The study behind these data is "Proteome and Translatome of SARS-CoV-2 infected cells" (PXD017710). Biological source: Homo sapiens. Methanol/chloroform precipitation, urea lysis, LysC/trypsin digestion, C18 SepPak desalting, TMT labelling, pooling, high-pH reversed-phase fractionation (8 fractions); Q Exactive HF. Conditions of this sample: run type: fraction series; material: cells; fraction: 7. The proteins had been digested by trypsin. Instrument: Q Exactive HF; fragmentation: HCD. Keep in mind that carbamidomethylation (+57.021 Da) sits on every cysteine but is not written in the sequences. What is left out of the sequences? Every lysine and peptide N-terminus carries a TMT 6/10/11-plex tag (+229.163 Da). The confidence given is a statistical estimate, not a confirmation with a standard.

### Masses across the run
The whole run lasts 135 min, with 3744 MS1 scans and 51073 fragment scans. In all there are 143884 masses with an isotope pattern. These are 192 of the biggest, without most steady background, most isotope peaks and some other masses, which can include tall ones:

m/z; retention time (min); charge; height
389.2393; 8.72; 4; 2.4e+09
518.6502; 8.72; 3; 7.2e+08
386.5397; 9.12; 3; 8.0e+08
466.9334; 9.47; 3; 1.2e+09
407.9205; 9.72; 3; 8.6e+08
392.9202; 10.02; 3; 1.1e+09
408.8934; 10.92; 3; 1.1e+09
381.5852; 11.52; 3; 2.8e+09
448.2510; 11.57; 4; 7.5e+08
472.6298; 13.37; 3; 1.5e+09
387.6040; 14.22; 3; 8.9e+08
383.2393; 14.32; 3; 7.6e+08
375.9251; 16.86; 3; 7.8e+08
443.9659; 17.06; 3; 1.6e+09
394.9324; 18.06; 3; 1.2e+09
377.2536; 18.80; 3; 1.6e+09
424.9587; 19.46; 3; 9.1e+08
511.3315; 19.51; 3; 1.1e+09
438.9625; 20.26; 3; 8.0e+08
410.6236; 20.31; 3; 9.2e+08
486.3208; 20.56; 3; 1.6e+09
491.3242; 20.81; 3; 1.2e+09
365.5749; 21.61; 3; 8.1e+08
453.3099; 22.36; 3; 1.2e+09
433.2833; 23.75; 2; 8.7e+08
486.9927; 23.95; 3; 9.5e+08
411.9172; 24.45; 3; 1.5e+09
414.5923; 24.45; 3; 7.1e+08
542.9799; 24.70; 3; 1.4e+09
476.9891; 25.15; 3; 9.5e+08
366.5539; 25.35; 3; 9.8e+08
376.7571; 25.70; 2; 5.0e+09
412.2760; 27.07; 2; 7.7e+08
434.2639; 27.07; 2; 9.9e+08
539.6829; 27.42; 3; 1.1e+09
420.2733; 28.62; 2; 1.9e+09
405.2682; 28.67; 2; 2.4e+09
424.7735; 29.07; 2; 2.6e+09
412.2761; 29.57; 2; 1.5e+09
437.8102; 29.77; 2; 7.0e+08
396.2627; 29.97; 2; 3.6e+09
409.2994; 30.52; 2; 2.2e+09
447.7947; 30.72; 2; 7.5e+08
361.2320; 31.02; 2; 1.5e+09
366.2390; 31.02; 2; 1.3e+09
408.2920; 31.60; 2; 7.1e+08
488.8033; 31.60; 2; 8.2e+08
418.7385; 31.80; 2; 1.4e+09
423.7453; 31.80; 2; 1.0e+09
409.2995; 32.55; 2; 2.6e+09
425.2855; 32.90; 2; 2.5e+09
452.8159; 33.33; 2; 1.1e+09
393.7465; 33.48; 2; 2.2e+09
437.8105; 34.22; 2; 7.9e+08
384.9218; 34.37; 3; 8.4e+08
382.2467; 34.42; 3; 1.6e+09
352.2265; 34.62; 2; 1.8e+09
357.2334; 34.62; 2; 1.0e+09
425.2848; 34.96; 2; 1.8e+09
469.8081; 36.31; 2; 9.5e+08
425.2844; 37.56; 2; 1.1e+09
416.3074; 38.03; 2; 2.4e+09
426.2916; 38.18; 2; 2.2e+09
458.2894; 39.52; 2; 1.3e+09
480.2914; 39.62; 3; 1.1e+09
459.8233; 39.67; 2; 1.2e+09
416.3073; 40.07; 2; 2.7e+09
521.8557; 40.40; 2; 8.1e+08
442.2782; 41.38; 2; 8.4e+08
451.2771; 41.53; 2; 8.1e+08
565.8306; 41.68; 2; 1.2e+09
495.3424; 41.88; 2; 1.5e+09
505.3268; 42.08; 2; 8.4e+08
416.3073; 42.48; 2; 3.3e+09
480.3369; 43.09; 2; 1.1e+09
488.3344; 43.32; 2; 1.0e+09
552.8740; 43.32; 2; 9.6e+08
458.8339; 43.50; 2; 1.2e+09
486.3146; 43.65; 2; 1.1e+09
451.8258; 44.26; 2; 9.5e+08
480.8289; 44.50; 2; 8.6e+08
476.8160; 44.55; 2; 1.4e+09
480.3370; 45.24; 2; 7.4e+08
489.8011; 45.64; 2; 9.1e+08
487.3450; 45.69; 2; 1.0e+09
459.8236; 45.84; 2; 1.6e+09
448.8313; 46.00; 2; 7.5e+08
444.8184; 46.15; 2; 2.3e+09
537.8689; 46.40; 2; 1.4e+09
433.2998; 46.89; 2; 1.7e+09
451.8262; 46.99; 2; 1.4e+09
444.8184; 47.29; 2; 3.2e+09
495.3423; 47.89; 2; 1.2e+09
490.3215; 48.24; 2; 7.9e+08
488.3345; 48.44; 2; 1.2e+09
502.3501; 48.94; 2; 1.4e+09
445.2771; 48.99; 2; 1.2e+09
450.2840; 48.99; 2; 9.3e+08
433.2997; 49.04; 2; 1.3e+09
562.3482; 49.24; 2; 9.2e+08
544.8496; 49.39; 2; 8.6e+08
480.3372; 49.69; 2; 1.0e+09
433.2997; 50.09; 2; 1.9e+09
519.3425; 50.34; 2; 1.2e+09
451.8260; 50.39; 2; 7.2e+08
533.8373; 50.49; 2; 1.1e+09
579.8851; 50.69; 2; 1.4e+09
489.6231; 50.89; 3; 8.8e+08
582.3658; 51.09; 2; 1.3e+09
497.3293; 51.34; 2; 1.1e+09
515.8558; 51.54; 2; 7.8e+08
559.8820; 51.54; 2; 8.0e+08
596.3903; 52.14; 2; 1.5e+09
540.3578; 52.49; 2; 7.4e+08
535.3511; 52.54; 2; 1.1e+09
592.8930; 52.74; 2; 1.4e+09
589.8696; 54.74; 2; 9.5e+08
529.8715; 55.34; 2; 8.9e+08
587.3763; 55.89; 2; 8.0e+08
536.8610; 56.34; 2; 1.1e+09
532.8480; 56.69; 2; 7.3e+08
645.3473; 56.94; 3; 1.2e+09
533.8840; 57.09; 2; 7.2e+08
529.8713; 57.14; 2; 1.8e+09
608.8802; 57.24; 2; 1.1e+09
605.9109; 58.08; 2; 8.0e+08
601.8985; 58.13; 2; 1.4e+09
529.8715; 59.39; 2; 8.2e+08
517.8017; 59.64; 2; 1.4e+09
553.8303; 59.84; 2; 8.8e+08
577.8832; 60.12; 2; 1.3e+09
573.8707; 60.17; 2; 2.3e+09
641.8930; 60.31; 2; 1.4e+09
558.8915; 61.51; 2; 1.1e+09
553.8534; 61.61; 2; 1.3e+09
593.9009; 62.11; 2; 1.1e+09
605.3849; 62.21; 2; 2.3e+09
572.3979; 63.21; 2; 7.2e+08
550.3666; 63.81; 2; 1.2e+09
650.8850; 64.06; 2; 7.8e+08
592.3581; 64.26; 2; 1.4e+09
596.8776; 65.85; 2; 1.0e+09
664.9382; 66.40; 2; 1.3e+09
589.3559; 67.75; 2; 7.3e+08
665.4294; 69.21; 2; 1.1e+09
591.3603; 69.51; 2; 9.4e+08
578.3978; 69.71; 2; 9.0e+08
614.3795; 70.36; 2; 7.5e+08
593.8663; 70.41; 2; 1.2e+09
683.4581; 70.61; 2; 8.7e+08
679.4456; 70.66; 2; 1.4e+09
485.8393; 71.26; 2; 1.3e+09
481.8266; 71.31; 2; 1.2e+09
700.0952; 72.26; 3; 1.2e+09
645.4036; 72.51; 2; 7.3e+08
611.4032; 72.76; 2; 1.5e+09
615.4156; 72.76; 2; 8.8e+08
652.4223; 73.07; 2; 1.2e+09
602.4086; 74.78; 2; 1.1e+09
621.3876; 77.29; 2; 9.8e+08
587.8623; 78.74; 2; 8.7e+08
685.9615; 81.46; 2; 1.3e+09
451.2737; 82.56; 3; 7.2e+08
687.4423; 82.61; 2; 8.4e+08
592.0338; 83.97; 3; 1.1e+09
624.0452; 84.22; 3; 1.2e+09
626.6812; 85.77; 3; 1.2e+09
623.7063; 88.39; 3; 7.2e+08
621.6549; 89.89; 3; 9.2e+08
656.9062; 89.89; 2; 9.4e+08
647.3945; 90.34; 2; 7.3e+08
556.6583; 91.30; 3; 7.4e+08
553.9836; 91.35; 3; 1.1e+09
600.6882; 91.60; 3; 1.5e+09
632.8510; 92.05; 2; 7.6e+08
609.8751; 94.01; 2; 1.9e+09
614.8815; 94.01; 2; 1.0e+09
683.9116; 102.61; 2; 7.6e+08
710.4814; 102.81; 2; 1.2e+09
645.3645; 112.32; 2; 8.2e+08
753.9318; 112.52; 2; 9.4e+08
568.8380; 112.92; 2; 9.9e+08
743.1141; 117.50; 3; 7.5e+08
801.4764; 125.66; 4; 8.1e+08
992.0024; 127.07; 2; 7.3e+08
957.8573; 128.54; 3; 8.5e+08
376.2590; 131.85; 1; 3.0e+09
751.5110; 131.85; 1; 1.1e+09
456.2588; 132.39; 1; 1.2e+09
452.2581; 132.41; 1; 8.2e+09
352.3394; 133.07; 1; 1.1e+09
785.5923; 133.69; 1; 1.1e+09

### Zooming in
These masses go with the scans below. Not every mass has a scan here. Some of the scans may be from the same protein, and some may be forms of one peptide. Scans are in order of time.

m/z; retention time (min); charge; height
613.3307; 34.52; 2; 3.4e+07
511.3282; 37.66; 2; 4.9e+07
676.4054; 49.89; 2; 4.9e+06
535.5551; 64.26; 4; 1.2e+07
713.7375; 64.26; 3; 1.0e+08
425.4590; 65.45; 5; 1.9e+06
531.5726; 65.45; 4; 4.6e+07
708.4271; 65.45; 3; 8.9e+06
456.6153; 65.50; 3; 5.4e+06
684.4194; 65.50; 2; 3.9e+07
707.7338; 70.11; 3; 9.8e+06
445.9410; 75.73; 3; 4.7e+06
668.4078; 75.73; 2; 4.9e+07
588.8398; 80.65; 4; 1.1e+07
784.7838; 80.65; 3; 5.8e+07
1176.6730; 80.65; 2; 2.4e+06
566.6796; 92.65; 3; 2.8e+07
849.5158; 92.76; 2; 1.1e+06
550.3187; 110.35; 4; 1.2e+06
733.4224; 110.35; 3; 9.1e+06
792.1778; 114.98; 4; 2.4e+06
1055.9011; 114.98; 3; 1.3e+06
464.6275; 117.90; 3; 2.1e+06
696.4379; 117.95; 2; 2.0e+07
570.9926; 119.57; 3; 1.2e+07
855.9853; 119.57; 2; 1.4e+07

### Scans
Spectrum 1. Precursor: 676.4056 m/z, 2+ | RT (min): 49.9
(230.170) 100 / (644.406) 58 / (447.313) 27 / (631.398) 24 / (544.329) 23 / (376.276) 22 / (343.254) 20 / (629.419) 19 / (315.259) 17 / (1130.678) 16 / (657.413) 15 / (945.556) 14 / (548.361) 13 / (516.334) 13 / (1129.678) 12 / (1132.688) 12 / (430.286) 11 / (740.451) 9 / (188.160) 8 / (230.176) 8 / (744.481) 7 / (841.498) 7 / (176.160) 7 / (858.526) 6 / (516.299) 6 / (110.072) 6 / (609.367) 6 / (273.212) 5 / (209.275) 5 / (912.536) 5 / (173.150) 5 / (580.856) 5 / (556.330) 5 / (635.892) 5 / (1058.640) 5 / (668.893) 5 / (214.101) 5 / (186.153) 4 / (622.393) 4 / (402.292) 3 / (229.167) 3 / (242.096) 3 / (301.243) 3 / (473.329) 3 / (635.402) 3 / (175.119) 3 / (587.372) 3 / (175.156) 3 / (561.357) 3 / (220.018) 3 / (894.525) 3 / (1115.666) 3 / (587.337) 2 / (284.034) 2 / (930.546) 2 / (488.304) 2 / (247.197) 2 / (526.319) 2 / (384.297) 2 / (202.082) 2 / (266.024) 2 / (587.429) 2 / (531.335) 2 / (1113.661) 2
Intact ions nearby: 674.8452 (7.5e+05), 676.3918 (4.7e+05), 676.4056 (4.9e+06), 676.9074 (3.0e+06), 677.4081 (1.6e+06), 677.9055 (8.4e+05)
Explained peaks: 376.28 (y1 +K), 447.31 (y2 +A), 548.36 (y3 +T), 343.25 (b1 +L), 430.29 (b2 +S), 544.33 (b3 +N), 657.41 (b4 +L), 531.34 (y3-NH3), 631.40 (y4-CH4SO), 744.48 (y5-CH4SO), 858.53 (y6-CH4SO), 945.56 (y7-CH4SO), 526.32 (b3-H2O), 740.45 (b5-CH4SO), 841.50 (b6-CH4SO), 912.54 (b7-CH4SO), 315.26 (a1), 402.29 (a2), 516.33 (a3), 629.42 (a4), 644.41 (precursor-CH4SO^2), 230.17 (whole tag)
First choice: LSNLM(+15.99)TAK (very strong, 99%)

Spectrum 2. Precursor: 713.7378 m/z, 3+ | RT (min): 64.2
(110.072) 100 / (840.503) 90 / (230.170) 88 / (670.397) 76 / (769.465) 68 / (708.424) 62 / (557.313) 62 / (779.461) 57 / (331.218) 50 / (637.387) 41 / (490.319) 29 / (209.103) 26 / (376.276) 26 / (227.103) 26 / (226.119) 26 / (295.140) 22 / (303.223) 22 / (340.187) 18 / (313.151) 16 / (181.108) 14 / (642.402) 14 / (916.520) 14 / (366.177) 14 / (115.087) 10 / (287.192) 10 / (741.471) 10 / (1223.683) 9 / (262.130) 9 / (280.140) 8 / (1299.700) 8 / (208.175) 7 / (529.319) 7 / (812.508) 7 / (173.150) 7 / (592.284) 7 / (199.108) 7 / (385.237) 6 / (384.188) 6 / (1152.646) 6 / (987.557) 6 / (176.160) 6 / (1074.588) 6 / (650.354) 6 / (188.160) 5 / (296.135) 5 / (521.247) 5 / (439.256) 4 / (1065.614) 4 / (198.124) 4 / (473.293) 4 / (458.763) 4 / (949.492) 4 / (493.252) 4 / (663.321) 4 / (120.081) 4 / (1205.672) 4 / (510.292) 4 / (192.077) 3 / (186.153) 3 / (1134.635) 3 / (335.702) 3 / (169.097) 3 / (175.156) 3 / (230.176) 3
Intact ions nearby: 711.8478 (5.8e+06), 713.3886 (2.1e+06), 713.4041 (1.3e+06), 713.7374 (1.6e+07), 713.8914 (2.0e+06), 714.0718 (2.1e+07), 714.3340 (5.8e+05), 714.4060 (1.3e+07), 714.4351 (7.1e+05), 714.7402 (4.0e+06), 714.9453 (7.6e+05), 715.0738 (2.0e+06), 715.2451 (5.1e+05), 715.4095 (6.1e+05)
Explained peaks: 376.28 (y1 +K), 490.32 (y2 +N), 637.39 (y3 +F), 708.42 (y4 +A), 779.46 (y5 +A), 916.52 (y6 +H), 458.76 (y6^2), 987.56 (y7 +A), 1074.59 (y8 +S), 1299.70 (y10 +PQ), 650.35 (y10^2), 331.22 (b1 +T), 557.31 (b3 +PE), 670.40 (b4 +I), 769.47 (b5 +V), 840.50 (b6 +A), 1065.61 (b8 +PQ), 1152.65 (b9 +S), 1223.68 (b10 +A), 473.29 (y2-NH3), 1134.64 (b9-H2O), 1205.67 (b10-H2O), 303.22 (a1), 529.32 (a3), 642.40 (a4), 741.47 (a5), 812.51 (a6), 169.10 (internal AP), 181.11 (internal AH-CO), 198.12 (internal PQ-CO), 199.11 (internal PE-CO), 209.10 (internal AH), 226.12 (internal PQ), 227.10 (internal PE), 280.14 (internal AHA), 295.14 (internal PQS-H2O), 296.14 (internal SAH), 313.15 (internal PQS), 340.19 (internal PEI), 384.19 (internal APQS), 439.26 (internal PEIV), 510.29 (internal PEIVA), 521.25 (internal PQSAH), 592.28 (internal PQSAHA), 110.07 (imm(H)), 120.08 (imm(F)), 230.17 (whole tag)
First choice: TPEIVAPQSAHAAFNK (very strong, 99%)

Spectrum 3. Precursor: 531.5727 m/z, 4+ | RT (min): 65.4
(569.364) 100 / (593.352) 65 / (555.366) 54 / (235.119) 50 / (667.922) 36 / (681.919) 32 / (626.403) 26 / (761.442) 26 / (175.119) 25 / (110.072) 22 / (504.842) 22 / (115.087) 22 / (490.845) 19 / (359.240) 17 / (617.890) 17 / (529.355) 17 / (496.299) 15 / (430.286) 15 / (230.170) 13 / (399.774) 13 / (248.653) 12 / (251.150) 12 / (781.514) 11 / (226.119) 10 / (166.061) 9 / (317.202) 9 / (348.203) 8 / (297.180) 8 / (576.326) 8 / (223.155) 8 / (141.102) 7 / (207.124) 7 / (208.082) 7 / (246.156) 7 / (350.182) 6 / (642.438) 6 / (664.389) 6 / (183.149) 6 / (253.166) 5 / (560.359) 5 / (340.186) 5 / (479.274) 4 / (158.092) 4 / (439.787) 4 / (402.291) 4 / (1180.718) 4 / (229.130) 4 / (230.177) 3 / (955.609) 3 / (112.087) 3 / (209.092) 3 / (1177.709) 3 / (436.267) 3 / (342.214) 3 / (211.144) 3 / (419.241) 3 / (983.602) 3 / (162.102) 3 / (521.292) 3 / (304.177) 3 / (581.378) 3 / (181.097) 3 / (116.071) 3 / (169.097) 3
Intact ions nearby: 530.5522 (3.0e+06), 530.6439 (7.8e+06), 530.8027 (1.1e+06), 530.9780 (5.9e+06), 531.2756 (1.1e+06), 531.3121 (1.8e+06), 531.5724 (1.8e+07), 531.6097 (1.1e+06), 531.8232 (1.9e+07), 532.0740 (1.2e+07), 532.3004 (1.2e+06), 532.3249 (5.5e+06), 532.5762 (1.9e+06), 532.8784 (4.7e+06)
Explained peaks: 175.12 (y1 +R), 246.16 (y2 +A), 359.24 (y3 +L), 496.30 (y4 +H), 248.65 (y4^2), 593.35 (y5 +P), 297.18 (y5^2), 664.39 (y6 +A), 761.44 (y7 +P), 317.20 (b1 +S), 430.29 (b2 +I), 529.36 (b3 +V), 642.44 (b4 +I), 399.77 (b5^2 +R), 504.84 (b7^2 +PL), 569.36 (b8^2 +E), 617.89 (b9^2 +P), 681.92 (b10^2 +Q), 158.09 (y1-NH3), 229.13 (y2-NH3), 342.21 (y3-NH3), 479.27 (y4-NH3), 576.33 (y5-NH3), 781.51 (b5-NH3), 439.79 (b6-NH3^2), 560.36 (b8-H2O^2), 402.29 (a2), 141.10 (internal PA-CO), 169.10 (internal PA), 183.15 (internal PL-CO), 207.12 (internal PH-CO), 211.14 (internal PL), 223.16 (internal HL-CO), 226.12 (internal PQ), 235.12 (internal PH), 251.15 (internal HL), 340.19 (internal PLE), 348.20 (internal PHL), 419.24 (internal APHL), 110.07 (imm(H)), 112.09 (imm(R-NH3)), 230.17 (whole tag)
First choice: SIVIRPLEPQPAPHLAR (very strong, 99%)

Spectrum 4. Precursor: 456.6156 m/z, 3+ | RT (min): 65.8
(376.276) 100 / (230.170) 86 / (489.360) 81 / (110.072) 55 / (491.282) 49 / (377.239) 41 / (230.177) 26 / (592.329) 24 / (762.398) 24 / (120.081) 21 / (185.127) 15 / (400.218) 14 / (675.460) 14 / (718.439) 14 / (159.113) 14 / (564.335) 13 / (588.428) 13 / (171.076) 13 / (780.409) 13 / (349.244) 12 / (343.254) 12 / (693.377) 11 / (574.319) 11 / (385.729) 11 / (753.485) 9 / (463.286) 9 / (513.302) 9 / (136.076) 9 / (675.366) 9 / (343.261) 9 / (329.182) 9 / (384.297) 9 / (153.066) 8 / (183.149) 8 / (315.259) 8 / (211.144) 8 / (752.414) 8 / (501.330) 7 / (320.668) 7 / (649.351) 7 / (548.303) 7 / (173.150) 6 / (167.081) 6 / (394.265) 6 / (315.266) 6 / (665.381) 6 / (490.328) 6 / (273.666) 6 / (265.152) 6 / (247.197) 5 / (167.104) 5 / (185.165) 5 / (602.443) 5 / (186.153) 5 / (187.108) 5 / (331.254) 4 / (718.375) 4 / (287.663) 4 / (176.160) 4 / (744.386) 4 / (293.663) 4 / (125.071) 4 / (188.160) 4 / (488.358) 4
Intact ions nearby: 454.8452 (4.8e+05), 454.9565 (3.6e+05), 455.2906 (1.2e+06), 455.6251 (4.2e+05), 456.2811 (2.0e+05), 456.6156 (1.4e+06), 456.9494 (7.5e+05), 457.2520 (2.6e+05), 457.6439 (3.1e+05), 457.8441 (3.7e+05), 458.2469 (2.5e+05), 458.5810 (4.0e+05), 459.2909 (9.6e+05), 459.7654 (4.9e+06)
Explained peaks: 376.28 (y1 +K), 489.36 (y2 +I), 588.43 (y3 +V), 675.46 (y4 +S), 377.24 (b1 +F), 491.28 (b2 +N), 592.33 (b3 +T), 693.38 (b4 +T), 780.41 (b5 +S), 574.32 (b3-H2O), 675.37 (b4-H2O), 762.40 (b5-H2O), 349.24 (a1), 463.29 (a2), 564.34 (a3), 665.38 (a4), 752.41 (a5), 159.11 (internal SV-CO), 187.11 (internal SV), 120.08 (imm(F)), 230.17 (whole tag)
First choice: FNTTSVIK (very strong, 99%)

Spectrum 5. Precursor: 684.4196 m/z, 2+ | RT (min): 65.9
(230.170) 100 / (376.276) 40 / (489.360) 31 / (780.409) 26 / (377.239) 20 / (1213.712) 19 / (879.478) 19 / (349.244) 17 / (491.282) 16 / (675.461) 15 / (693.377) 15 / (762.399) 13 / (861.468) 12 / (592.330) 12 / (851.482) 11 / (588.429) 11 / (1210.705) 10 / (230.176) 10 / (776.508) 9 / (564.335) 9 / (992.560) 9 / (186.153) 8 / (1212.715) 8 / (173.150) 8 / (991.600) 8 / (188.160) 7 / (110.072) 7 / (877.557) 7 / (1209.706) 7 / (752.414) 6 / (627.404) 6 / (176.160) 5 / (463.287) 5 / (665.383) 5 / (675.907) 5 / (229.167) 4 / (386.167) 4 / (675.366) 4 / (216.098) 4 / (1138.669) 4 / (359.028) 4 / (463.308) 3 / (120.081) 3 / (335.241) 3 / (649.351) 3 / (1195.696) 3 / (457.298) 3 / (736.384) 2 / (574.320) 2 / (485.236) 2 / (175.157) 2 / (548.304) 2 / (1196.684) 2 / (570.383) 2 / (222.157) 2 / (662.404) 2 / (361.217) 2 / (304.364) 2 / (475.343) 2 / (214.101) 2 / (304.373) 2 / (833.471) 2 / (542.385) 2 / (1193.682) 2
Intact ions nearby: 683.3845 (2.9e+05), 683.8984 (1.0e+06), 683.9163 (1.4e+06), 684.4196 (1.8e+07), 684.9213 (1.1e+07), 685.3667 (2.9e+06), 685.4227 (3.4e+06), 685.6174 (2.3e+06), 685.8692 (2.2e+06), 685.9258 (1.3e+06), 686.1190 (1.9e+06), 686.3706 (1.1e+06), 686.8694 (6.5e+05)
The same neutral mass as scan 4, at another charge and at about the same time. The peaks in common include that scan's b2, b3, b4, b5, y1, y2, y3 and y4.
Explained peaks: 376.28 (y1 +K), 489.36 (y2 +I), 588.43 (y3 +V), 675.46 (y4 +S), 776.51 (y5 +T), 877.56 (y6 +T), 991.60 (y7 +N), 377.24 (b1 +F), 491.28 (b2 +N), 592.33 (b3 +T), 693.38 (b4 +T), 780.41 (b5 +S), 879.48 (b6 +V), 992.56 (b7 +I), 574.32 (b3-H2O), 675.37 (b4-H2O), 762.40 (b5-H2O), 861.47 (b6-H2O), 349.24 (a1), 463.29 (a2), 564.34 (a3), 665.38 (a4), 752.41 (a5), 851.48 (a6), 675.91 (precursor-NH3^2), 216.10 (internal NT), 120.08 (imm(F)), 230.17 (whole tag)
First choice: FNTTSVIK (very strong, 99%)

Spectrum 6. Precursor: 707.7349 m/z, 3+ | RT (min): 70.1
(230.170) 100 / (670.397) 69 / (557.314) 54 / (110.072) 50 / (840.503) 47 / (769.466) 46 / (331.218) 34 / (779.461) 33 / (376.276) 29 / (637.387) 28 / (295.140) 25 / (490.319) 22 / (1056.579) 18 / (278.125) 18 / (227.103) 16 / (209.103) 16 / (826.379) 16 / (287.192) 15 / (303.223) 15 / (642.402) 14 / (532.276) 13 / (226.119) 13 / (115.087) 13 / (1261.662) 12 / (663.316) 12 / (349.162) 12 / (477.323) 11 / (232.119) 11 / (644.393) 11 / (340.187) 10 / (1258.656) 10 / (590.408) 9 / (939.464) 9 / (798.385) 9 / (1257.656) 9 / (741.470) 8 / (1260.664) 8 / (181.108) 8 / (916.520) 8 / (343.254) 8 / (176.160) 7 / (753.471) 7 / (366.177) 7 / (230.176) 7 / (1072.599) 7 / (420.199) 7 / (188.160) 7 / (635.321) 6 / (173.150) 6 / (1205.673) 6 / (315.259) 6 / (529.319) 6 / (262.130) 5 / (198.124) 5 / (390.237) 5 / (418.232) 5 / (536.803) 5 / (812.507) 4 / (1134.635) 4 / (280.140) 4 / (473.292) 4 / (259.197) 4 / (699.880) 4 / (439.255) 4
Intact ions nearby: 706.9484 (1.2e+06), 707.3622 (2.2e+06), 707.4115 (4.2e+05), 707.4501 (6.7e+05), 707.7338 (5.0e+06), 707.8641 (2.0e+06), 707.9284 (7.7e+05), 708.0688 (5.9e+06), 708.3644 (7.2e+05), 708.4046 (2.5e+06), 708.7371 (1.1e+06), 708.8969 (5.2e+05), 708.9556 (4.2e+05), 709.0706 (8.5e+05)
Against scan 2, this peptide measures about 18.01 Da lighter. Recurring here: that scan's b4, b5, b6, y1, y2, y3, y5 and y6. Shifted by that mass: scan 2's b9 to 1134.64, b10 to 1205.67, y8 to 1056.58.
Explained peaks: 376.28 (y1 +K), 490.32 (y2 +N), 637.39 (y3 +F), 779.46 (y5 +AA), 390.24 (y5^2), 916.52 (y6 +H), 1056.58 (y8 +S(-18.01)A), 331.22 (b1 +T), 557.31 (b3 +PE), 670.40 (b4 +I), 769.47 (b5 +V), 840.50 (b6 +A), 1134.64 (b9 +PQS(-18.01)), 1205.67 (b10 +A), 473.29 (y2-NH3), 303.22 (a1), 529.32 (a3), 642.40 (a4), 741.47 (a5), 812.51 (a6), 181.11 (internal AH-CO), 198.12 (internal PQ-CO), 209.10 (internal AH), 226.12 (internal PQ), 227.10 (internal PE), 278.13 (internal S(-18.01)AH), 280.14 (internal AHA), 295.14 (internal PQS(-18.01)), 340.19 (internal PEI), 349.16 (internal S(-18.01)AHA), 366.18 (internal APQS(-18.01)), 439.26 (internal PEIV), 110.07 (imm(H)), 230.17 (whole tag)
First choice: TPEIVAPQS(-18.01)AHAAFNK (strong, 90%)

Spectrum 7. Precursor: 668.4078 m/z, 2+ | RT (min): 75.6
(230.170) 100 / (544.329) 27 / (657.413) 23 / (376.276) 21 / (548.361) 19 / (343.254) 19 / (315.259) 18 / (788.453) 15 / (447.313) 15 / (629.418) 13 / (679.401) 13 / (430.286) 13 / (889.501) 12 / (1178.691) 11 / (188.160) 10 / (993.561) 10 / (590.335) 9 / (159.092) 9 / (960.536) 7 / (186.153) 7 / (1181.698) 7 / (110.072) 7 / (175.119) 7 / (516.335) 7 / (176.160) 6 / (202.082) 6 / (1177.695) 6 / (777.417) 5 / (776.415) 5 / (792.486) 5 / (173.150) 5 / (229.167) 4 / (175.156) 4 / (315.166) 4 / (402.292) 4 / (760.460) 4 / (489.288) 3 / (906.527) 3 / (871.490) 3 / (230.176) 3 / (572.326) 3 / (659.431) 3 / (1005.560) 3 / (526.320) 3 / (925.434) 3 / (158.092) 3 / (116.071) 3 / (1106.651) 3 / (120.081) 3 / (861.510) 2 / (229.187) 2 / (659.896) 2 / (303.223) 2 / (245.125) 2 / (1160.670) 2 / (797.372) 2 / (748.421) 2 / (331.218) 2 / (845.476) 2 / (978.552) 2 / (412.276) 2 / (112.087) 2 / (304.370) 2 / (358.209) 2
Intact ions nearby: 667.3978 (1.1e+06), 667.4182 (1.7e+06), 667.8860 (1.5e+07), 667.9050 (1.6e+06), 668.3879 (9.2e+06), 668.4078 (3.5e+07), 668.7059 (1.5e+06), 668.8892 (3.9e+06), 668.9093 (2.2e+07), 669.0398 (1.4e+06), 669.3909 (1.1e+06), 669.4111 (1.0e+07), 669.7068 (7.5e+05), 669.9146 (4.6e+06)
Against scan 1, this peptide measures about 16.00 Da lighter. The peaks in common include scan 1's b1, b2, b3, b4, y1, y2 and y3.
Explained peaks: 376.28 (y1 +K), 447.31 (y2 +A), 548.36 (y3 +T), 679.40 (y4 +M), 792.49 (y5 +L), 906.53 (y6 +N), 993.56 (y7 +S), 343.25 (b1 +L), 430.29 (b2 +S), 544.33 (b3 +N), 657.41 (b4 +L), 788.45 (b5 +M), 889.50 (b6 +T), 960.54 (b7 +A), 412.28 (b2-H2O), 526.32 (b3-H2O), 871.49 (b6-H2O), 315.26 (a1), 402.29 (a2), 516.34 (a3), 629.42 (a4), 760.46 (a5), 861.51 (a6), 659.90 (precursor-NH3^2), 202.08 (internal SN), 315.17 (internal SNL), 230.17 (whole tag)
First choice: LSNLMTAK (very strong, 99%)

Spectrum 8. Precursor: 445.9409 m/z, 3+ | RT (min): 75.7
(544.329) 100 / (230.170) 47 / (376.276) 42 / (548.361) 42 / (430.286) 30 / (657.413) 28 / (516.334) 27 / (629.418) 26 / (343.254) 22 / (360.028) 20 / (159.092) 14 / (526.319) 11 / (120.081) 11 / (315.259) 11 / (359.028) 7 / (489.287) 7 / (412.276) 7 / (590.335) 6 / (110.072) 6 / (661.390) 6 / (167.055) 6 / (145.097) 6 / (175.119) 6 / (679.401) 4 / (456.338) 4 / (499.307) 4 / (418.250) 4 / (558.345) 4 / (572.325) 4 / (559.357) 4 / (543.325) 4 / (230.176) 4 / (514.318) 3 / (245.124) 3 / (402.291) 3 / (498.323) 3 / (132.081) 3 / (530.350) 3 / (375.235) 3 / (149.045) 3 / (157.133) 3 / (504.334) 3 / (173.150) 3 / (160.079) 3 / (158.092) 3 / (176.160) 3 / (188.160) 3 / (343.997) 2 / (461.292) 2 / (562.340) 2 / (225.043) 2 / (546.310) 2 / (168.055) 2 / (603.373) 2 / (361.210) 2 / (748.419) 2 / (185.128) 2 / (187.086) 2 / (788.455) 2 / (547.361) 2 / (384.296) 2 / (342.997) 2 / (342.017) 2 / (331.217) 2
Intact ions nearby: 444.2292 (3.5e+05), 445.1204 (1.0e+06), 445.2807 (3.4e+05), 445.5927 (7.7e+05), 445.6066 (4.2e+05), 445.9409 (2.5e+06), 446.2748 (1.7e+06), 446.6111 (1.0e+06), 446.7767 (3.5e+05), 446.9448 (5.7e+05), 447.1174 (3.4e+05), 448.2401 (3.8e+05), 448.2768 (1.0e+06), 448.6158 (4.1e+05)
The same neutral mass as scan 7, at another charge and at about the same time. The peaks in common include that scan's b1, b2, b3, b4, b5, y1, y3 and y4.
Explained peaks: 376.28 (y1 +K), 548.36 (y3 +TA), 679.40 (y4 +M), 343.25 (b1 +L), 430.29 (b2 +S), 544.33 (b3 +N), 657.41 (b4 +L), 788.46 (b5 +M), 530.35 (y3-H2O), 661.39 (y4-H2O), 412.28 (b2-H2O), 526.32 (b3-H2O), 315.26 (a1), 402.29 (a2), 516.33 (a3), 629.42 (a4), 230.17 (whole tag)
First choice: LSNLMTAK (very strong, 99%)

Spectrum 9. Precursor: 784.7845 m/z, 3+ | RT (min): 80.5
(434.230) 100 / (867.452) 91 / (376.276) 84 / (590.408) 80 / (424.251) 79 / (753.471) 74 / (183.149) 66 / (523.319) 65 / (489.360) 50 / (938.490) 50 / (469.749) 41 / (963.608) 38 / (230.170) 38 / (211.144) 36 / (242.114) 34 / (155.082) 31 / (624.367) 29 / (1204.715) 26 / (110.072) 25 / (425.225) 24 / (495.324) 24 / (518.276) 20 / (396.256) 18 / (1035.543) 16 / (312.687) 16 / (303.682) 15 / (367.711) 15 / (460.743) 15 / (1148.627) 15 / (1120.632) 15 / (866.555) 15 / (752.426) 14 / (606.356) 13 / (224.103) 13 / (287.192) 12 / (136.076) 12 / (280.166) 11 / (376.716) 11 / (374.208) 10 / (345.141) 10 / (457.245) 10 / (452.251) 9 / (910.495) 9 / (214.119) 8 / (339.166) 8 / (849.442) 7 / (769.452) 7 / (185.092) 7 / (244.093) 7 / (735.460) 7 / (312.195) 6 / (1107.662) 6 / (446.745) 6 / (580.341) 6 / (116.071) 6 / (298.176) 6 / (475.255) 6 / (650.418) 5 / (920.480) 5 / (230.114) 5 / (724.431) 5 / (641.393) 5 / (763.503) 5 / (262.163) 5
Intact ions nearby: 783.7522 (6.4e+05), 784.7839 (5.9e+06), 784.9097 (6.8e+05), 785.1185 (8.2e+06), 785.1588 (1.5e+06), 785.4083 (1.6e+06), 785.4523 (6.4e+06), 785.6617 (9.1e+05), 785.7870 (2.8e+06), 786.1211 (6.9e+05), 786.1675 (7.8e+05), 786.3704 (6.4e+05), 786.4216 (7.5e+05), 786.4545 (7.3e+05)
Explained peaks: 376.28 (y1 +K), 489.36 (y2 +I), 590.41 (y3 +T), 753.47 (y4 +Y), 866.56 (y5 +L), 963.61 (y6 +P), 1107.66 (y8 +GS), 1204.72 (y9 +P), 287.19 (b1 +G), 424.25 (b2 +H), 523.32 (b3 +V), 262.16 (b3^2), 624.37 (b4 +T), 312.69 (b4^2), 752.43 (b5 +Q), 376.72 (b5^2), 867.45 (b6 +D), 434.23 (b6^2), 938.49 (b7 +A), 469.75 (b7^2), 1035.54 (b8 +P), 518.28 (b8^2), 1148.63 (b9 +I), 735.46 (y4-H2O), 606.36 (b4-H2O), 303.68 (b4-H2O^2), 367.71 (b5-H2O^2), 849.44 (b6-H2O), 425.23 (b6-H2O^2), 920.48 (b7-H2O), 460.74 (b7-H2O^2), 396.26 (a2), 495.32 (a3), 724.43 (a5), 910.50 (a7), 1120.63 (a9), 155.08 (internal PG), 183.15 (internal PI-CO), 185.09 (internal SP), 211.14 (internal PI), 224.10 (internal PGS-H2O), 230.11 (internal TQ), 242.11 (internal PGS), 244.09 (internal QD), 280.17 (internal SPL-H2O), 298.18 (internal SPL), 339.17 (internal PGSP), 345.14 (internal TQD), 374.21 (internal PLY), 452.25 (internal PIPGS), 475.26 (internal PLYT), 110.07 (imm(H)), 136.08 (imm(Y)), 230.17 (whole tag)
First choice: GHVTQDAPIPGSPLYTIK (very strong, 99%)

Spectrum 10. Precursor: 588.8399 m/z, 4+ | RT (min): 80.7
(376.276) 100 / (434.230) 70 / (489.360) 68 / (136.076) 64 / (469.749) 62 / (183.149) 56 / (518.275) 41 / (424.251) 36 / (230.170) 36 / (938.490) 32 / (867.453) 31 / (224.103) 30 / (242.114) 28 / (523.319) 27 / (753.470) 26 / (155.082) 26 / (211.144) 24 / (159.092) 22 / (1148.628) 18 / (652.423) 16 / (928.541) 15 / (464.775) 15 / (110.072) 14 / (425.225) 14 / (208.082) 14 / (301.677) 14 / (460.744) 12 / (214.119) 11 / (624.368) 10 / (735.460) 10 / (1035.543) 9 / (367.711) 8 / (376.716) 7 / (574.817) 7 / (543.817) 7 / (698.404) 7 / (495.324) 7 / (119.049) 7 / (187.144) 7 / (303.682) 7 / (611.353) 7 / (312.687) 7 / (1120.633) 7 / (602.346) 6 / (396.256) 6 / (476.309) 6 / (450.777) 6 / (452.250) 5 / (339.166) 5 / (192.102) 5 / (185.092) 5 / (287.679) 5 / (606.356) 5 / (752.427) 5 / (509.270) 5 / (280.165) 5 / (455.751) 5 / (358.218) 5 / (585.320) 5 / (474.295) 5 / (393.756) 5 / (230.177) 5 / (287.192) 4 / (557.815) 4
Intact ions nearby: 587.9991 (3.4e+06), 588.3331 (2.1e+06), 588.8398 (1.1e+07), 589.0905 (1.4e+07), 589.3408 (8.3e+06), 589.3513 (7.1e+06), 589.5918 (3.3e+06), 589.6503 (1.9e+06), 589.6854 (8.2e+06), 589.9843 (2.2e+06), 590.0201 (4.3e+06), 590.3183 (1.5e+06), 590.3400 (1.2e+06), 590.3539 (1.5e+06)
The same neutral mass as scan 9, in a different charge state and at about the same time. The peaks in common include that scan's b7, b7^2, b8, b8^2, b9, y1, y2 and y4.
Explained peaks: 376.28 (y1 +K), 489.36 (y2 +I), 753.47 (y4 +YT), 287.19 (b1 +G), 424.25 (b2 +H), 523.32 (b3 +V), 624.37 (b4 +T), 312.69 (b4^2), 752.43 (b5 +Q), 376.72 (b5^2), 867.45 (b6 +D), 434.23 (b6^2), 938.49 (b7 +A), 469.75 (b7^2), 1035.54 (b8 +P), 518.28 (b8^2), 1148.63 (b9 +I), 574.82 (b9^2), 735.46 (y4-H2O), 606.36 (b4-H2O), 303.68 (b4-H2O^2), 367.71 (b5-H2O^2), 425.23 (b6-H2O^2), 460.74 (b7-H2O^2), 509.27 (b8-H2O^2), 396.26 (a2), 495.32 (a3), 1120.63 (a9), 155.08 (internal PG), 183.15 (internal PI-CO), 185.09 (internal SP), 211.14 (internal PI), 224.10 (internal PGS-H2O), 242.11 (internal PGS), 339.17 (internal PGSP), 452.25 (internal PIPGS), 110.07 (imm(H)), 136.08 (imm(Y)), 230.17 (whole tag)
First choice: GHVTQDAPIPGSPLYTIK (very strong, 98%)

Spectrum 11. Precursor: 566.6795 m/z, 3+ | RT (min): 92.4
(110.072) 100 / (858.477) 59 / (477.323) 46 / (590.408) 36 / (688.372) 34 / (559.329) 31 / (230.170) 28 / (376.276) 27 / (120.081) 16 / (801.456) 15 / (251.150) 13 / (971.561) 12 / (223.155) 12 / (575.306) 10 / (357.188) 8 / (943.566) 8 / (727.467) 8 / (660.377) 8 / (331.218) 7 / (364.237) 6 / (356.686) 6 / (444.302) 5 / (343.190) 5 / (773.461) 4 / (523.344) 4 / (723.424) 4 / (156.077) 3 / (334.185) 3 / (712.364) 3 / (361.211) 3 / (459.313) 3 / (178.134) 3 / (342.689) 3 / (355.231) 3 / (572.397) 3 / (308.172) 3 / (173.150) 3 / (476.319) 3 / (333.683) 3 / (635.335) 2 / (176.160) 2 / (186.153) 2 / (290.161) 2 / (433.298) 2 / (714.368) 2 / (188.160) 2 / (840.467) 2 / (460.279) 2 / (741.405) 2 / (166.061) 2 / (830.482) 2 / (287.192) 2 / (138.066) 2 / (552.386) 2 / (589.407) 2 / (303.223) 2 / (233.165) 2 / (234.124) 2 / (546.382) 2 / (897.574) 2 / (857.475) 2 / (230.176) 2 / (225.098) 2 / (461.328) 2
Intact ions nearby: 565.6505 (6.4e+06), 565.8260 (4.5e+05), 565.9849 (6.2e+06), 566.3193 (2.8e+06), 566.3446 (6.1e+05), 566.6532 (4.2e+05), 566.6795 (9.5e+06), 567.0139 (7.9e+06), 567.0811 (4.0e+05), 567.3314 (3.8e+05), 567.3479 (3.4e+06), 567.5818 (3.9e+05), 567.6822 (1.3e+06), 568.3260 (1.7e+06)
Explained peaks: 376.28 (y1 +K), 477.32 (y2 +T), 590.41 (y3 +L), 727.47 (y4 +H), 364.24 (y4^2), 897.57 (y6 +GI), 331.22 (b1 +T), 444.30 (b2 +L), 559.33 (b3 +D), 688.37 (b4 +E), 801.46 (b5 +L), 858.48 (b6 +G), 971.56 (b7 +I), 459.31 (y2-H2O), 572.40 (y3-H2O), 287.19 (y3-NH3^2), 355.23 (y4-H2O^2), 840.47 (b6-H2O), 303.22 (a1), 660.38 (a4), 773.46 (a5), 830.48 (a6), 943.57 (a7), 223.16 (internal IH-CO), 251.15 (internal IH), 308.17 (internal GIH), 110.07 (imm(H)), 230.17 (whole tag)
First choice: TLDELGIHLTK (very strong, 99%)

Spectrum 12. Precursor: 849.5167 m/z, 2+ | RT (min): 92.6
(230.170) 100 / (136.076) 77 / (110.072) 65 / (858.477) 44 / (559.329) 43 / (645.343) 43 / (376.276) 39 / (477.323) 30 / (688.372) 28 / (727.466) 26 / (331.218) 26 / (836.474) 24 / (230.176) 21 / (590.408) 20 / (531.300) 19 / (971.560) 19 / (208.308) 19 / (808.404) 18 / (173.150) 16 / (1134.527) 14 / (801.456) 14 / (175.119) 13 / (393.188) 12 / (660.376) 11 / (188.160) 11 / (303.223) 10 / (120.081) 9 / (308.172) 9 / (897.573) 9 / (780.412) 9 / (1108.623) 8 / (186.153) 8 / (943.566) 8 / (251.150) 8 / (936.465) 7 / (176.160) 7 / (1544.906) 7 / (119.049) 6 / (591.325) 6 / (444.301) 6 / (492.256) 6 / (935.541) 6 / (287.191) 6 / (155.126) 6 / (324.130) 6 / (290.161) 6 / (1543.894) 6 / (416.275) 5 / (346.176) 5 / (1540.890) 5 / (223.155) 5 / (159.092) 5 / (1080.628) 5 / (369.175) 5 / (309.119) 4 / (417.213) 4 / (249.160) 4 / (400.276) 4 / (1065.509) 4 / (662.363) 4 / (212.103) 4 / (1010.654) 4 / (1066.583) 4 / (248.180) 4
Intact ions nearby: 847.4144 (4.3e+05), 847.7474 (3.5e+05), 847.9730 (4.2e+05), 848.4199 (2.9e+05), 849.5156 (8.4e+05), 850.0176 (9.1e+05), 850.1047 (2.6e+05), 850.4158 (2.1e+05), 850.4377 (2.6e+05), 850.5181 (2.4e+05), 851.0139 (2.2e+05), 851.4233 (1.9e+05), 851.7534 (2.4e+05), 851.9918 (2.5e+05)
Same neutral mass as scan 11, in a different charge state and at about the same time. The peaks in common include scan 11's b5, b6, b7, y1, y2, y3, y4 and y6.
Explained peaks: 376.28 (y1 +K), 477.32 (y2 +T), 590.41 (y3 +L), 727.47 (y4 +H), 897.57 (y6 +GI), 1010.65 (y7 +L), 331.22 (b1 +T), 444.30 (b2 +L), 559.33 (b3 +D), 688.37 (b4 +E), 801.46 (b5 +L), 858.48 (b6 +G), 971.56 (b7 +I), 1108.62 (b8 +H), 303.22 (a1), 660.38 (a4), 943.57 (a7), 1080.63 (a8), 308.17 (internal GIH), 110.07 (imm(H)), 230.17 (whole tag)
First choice: TLDELGIHLTK (very strong, 99%)

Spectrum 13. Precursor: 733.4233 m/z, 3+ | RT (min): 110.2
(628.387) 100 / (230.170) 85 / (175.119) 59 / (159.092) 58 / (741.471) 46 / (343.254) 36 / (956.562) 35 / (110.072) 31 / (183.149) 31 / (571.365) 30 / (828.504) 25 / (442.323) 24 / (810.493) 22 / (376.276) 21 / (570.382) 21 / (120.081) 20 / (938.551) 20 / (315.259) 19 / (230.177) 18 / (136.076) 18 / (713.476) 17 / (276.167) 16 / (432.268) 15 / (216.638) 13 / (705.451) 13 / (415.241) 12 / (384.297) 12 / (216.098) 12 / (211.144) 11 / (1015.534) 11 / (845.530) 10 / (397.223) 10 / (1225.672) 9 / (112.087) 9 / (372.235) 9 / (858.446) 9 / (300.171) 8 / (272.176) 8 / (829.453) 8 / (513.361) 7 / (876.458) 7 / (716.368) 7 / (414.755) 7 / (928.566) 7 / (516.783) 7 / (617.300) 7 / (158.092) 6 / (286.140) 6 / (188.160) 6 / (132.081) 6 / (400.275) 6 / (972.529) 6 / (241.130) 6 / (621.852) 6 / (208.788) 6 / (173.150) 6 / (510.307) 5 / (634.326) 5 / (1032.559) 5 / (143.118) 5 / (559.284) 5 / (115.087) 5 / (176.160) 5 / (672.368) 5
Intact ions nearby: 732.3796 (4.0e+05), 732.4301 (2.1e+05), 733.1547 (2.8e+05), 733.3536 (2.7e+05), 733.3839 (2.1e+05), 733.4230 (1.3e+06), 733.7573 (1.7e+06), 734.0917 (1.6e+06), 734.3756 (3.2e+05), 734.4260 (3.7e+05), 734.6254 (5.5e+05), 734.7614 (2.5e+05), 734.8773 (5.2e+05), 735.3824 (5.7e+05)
Explained peaks: 175.12 (y1 +R), 432.27 (y3 +TR), 216.64 (y3^2), 634.33 (y5 +SD), 1032.56 (y8 +WLV), 516.78 (y8^2), 621.85 (y10^2 +PI), 343.25 (b1 +I), 442.32 (b2 +V), 571.37 (b3 +E), 628.39 (b4 +G), 741.47 (b5 +I), 828.50 (b6 +S), 956.56 (b7 +Q), 158.09 (y1-NH3), 415.24 (y3-NH3), 617.30 (y5-NH3), 716.37 (y6-NH3), 829.45 (y7-NH3), 1015.53 (y8-NH3), 1225.67 (y10-NH3), 810.49 (b6-H2O), 938.55 (b7-H2O), 315.26 (a1), 713.48 (a5), 928.57 (a7), 183.15 (internal PI-CO), 211.14 (internal PI), 216.10 (internal SQ), 272.18 (internal IW-CO), 286.14 (internal VEG), 300.17 (internal IW), 397.22 (internal PIW), 510.31 (internal PIWL), 112.09 (imm(R-NH3)), 159.09 (imm(W)), 230.17 (whole tag)
First choice: IVEGISQPIWLVSDTRR (very strong, 99%)

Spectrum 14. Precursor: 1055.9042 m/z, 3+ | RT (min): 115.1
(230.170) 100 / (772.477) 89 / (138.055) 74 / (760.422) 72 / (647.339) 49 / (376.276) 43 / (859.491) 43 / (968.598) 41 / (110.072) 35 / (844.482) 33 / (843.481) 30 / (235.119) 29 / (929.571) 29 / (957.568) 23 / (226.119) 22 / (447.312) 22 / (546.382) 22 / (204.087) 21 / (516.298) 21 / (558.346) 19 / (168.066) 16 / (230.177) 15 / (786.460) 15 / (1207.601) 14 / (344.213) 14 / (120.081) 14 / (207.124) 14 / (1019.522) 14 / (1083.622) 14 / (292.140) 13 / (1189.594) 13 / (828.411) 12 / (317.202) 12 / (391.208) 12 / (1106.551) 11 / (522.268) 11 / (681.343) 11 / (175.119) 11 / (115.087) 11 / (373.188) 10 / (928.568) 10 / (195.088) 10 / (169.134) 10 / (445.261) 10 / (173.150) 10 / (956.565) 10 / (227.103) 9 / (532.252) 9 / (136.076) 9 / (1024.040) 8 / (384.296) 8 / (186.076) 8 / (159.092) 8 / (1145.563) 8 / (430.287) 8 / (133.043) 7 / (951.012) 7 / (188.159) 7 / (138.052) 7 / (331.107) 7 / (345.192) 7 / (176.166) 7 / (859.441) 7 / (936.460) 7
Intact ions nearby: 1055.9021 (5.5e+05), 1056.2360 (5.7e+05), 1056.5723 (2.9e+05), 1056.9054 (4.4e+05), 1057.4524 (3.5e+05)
Explained peaks: 376.28 (y1 +K), 447.31 (y2 +A), 546.38 (y3 +V), 772.48 (y5 +PE), 968.60 (y7 +PV), 1083.62 (y8 +D), 344.21 (b1 +N), 445.26 (b2 +T), 516.30 (b3 +A), 647.34 (b4 +M), 760.42 (b5 +L), 859.49 (b6 +V), 1019.52 (b7 +C), 1106.55 (b8 +S), 1207.60 (b9 +T), 430.29 (y2-NH3), 1189.59 (b9-H2O), 195.09 (internal HG), 207.12 (internal PH-CO), 226.12 (internal PQ), 227.10 (internal PE), 235.12 (internal PH), 292.14 (internal PHG), 373.19 (internal LVC), 391.21 (internal PHGV), 110.07 (imm(H)), 120.08 (imm(F)), 133.04 (imm(C(cam))), 230.17 (whole tag)
First choice: NTAMLVCSTPQFPHGVIDPVPEVAK (very strong, 99%)

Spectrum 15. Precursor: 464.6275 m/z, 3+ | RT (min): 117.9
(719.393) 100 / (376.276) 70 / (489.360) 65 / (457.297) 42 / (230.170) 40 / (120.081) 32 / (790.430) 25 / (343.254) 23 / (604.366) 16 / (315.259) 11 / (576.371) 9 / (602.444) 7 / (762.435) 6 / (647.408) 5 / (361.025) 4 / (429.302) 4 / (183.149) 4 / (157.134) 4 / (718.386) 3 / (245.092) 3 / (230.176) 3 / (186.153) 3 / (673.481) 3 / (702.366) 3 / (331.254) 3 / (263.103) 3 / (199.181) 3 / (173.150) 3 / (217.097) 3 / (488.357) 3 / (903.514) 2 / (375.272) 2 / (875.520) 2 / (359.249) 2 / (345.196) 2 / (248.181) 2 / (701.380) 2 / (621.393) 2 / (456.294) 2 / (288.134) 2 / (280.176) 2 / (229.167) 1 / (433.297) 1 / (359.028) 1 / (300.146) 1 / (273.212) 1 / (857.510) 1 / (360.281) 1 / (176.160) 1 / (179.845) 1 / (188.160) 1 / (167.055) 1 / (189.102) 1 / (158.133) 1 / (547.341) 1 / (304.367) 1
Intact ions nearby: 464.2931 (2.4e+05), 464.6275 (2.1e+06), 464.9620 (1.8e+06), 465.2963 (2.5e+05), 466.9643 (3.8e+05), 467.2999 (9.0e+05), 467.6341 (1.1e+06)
Explained peaks: 376.28 (y1 +K), 489.36 (y2 +L), 602.44 (y3 +L), 673.48 (y4 +A), 343.25 (b1 +I), 457.30 (b2 +N), 604.37 (b3 +F), 719.39 (b4 +D), 790.43 (b5 +A), 903.51 (b6 +L), 359.25 (y1-NH3), 701.38 (b4-H2O), 702.37 (b4-NH3), 315.26 (a1), 429.30 (a2), 576.37 (a3), 762.44 (a5), 875.52 (a6), 263.10 (internal FD), 120.08 (imm(F)), 230.17 (whole tag)
First choice: INFDALLK (very strong, 99%)

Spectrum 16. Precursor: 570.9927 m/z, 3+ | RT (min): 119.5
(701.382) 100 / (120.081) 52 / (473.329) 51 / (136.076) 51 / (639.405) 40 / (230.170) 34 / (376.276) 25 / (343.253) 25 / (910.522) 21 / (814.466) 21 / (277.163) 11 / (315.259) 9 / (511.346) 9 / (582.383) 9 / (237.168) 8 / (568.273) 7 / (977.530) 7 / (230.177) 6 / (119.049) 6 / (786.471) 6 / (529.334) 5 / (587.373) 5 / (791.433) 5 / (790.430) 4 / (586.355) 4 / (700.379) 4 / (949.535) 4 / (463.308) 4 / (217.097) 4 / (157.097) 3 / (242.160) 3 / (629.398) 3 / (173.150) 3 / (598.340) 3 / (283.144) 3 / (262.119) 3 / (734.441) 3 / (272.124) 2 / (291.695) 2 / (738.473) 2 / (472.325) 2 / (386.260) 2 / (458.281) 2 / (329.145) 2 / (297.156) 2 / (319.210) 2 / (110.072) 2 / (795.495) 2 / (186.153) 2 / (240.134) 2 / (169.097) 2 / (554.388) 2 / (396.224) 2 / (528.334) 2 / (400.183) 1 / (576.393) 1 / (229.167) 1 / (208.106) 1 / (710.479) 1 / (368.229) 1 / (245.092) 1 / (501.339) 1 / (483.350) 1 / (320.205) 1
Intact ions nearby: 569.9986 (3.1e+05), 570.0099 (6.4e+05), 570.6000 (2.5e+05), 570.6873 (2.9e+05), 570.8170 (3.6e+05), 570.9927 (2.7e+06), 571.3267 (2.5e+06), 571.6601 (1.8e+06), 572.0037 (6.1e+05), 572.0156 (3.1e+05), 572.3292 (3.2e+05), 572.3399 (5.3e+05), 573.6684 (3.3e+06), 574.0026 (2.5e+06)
Explained peaks: 376.28 (y1 +K), 473.33 (y2 +P), 237.17 (y2^2), 587.37 (y3 +N), 734.44 (y4 +F), 343.25 (b1 +L), 529.33 (b2 +W), 586.36 (b3 +G), 701.38 (b4 +D), 814.47 (b5 +I), 977.53 (b6 +Y), 315.26 (a1), 501.34 (a2), 786.47 (a5), 949.54 (a6), 262.12 (internal FN), 120.08 (imm(F)), 136.08 (imm(Y)), 230.17 (whole tag)
First choice: LWGDIYFNPK (very strong, 99%)

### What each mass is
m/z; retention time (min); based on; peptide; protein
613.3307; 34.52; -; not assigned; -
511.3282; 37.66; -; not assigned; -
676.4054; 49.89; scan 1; LSNLM(+15.99)TAK; SGPL1
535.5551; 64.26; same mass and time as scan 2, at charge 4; TPEIVAPQSAHAAFNK; SGPL1
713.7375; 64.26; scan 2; TPEIVAPQSAHAAFNK; SGPL1
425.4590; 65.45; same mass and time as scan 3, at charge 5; SIVIRPLEPQPAPHLAR; EFTUD2
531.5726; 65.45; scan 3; SIVIRPLEPQPAPHLAR; EFTUD2
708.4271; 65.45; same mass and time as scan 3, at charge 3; SIVIRPLEPQPAPHLAR; EFTUD2
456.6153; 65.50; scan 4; FNTTSVIK; EFTUD2
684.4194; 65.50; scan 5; FNTTSVIK; EFTUD2
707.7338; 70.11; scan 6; TPEIVAPQS(-18.01)AHAAFNK; SGPL1
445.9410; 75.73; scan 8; LSNLMTAK; SGPL1
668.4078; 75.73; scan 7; LSNLMTAK; SGPL1
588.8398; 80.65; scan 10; GHVTQDAPIPGSPLYTIK; EFTUD2
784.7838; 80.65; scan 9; GHVTQDAPIPGSPLYTIK; EFTUD2
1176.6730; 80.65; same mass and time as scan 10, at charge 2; GHVTQDAPIPGSPLYTIK; EFTUD2
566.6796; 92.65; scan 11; TLDELGIHLTK; EFTUD2
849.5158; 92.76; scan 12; TLDELGIHLTK; EFTUD2
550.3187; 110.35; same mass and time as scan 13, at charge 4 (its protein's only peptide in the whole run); IVEGISQPIWLVSDTRR; PMVK (rests on one peptide)
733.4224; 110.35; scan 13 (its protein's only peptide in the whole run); IVEGISQPIWLVSDTRR; PMVK (rests on one peptide)
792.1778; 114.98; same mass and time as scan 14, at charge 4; NTAMLVCSTPQFPHGVIDPVPEVAK; SGPL1
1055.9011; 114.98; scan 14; NTAMLVCSTPQFPHGVIDPVPEVAK; SGPL1
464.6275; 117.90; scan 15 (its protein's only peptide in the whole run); INFDALLK; TMBIM6 (rests on one peptide)
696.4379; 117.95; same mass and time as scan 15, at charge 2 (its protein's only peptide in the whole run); INFDALLK; TMBIM6 (rests on one peptide)
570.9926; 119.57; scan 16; LWGDIYFNPK; EFTUD2
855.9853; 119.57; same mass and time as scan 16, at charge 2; LWGDIYFNPK; EFTUD2

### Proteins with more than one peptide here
- Scans 1, 2, 6, 7, 8 and 14: 3 peptides of Sphingosine-1-phosphate lyase 1 (SGPL1, O95470). These scans cover residues 232-247, 279-303 and 463-470 of its 568 residues.
- Scans 3, 4, 5, 9, 10, 11, 12 and 16: 5 peptides of 116 kDa U5 small nuclear ribonucleoprotein component (EFTUD2, Q15029). These scans cover residues 343-352, 395-405, 582-589, 855-872 and 915-931 of its 972 residues.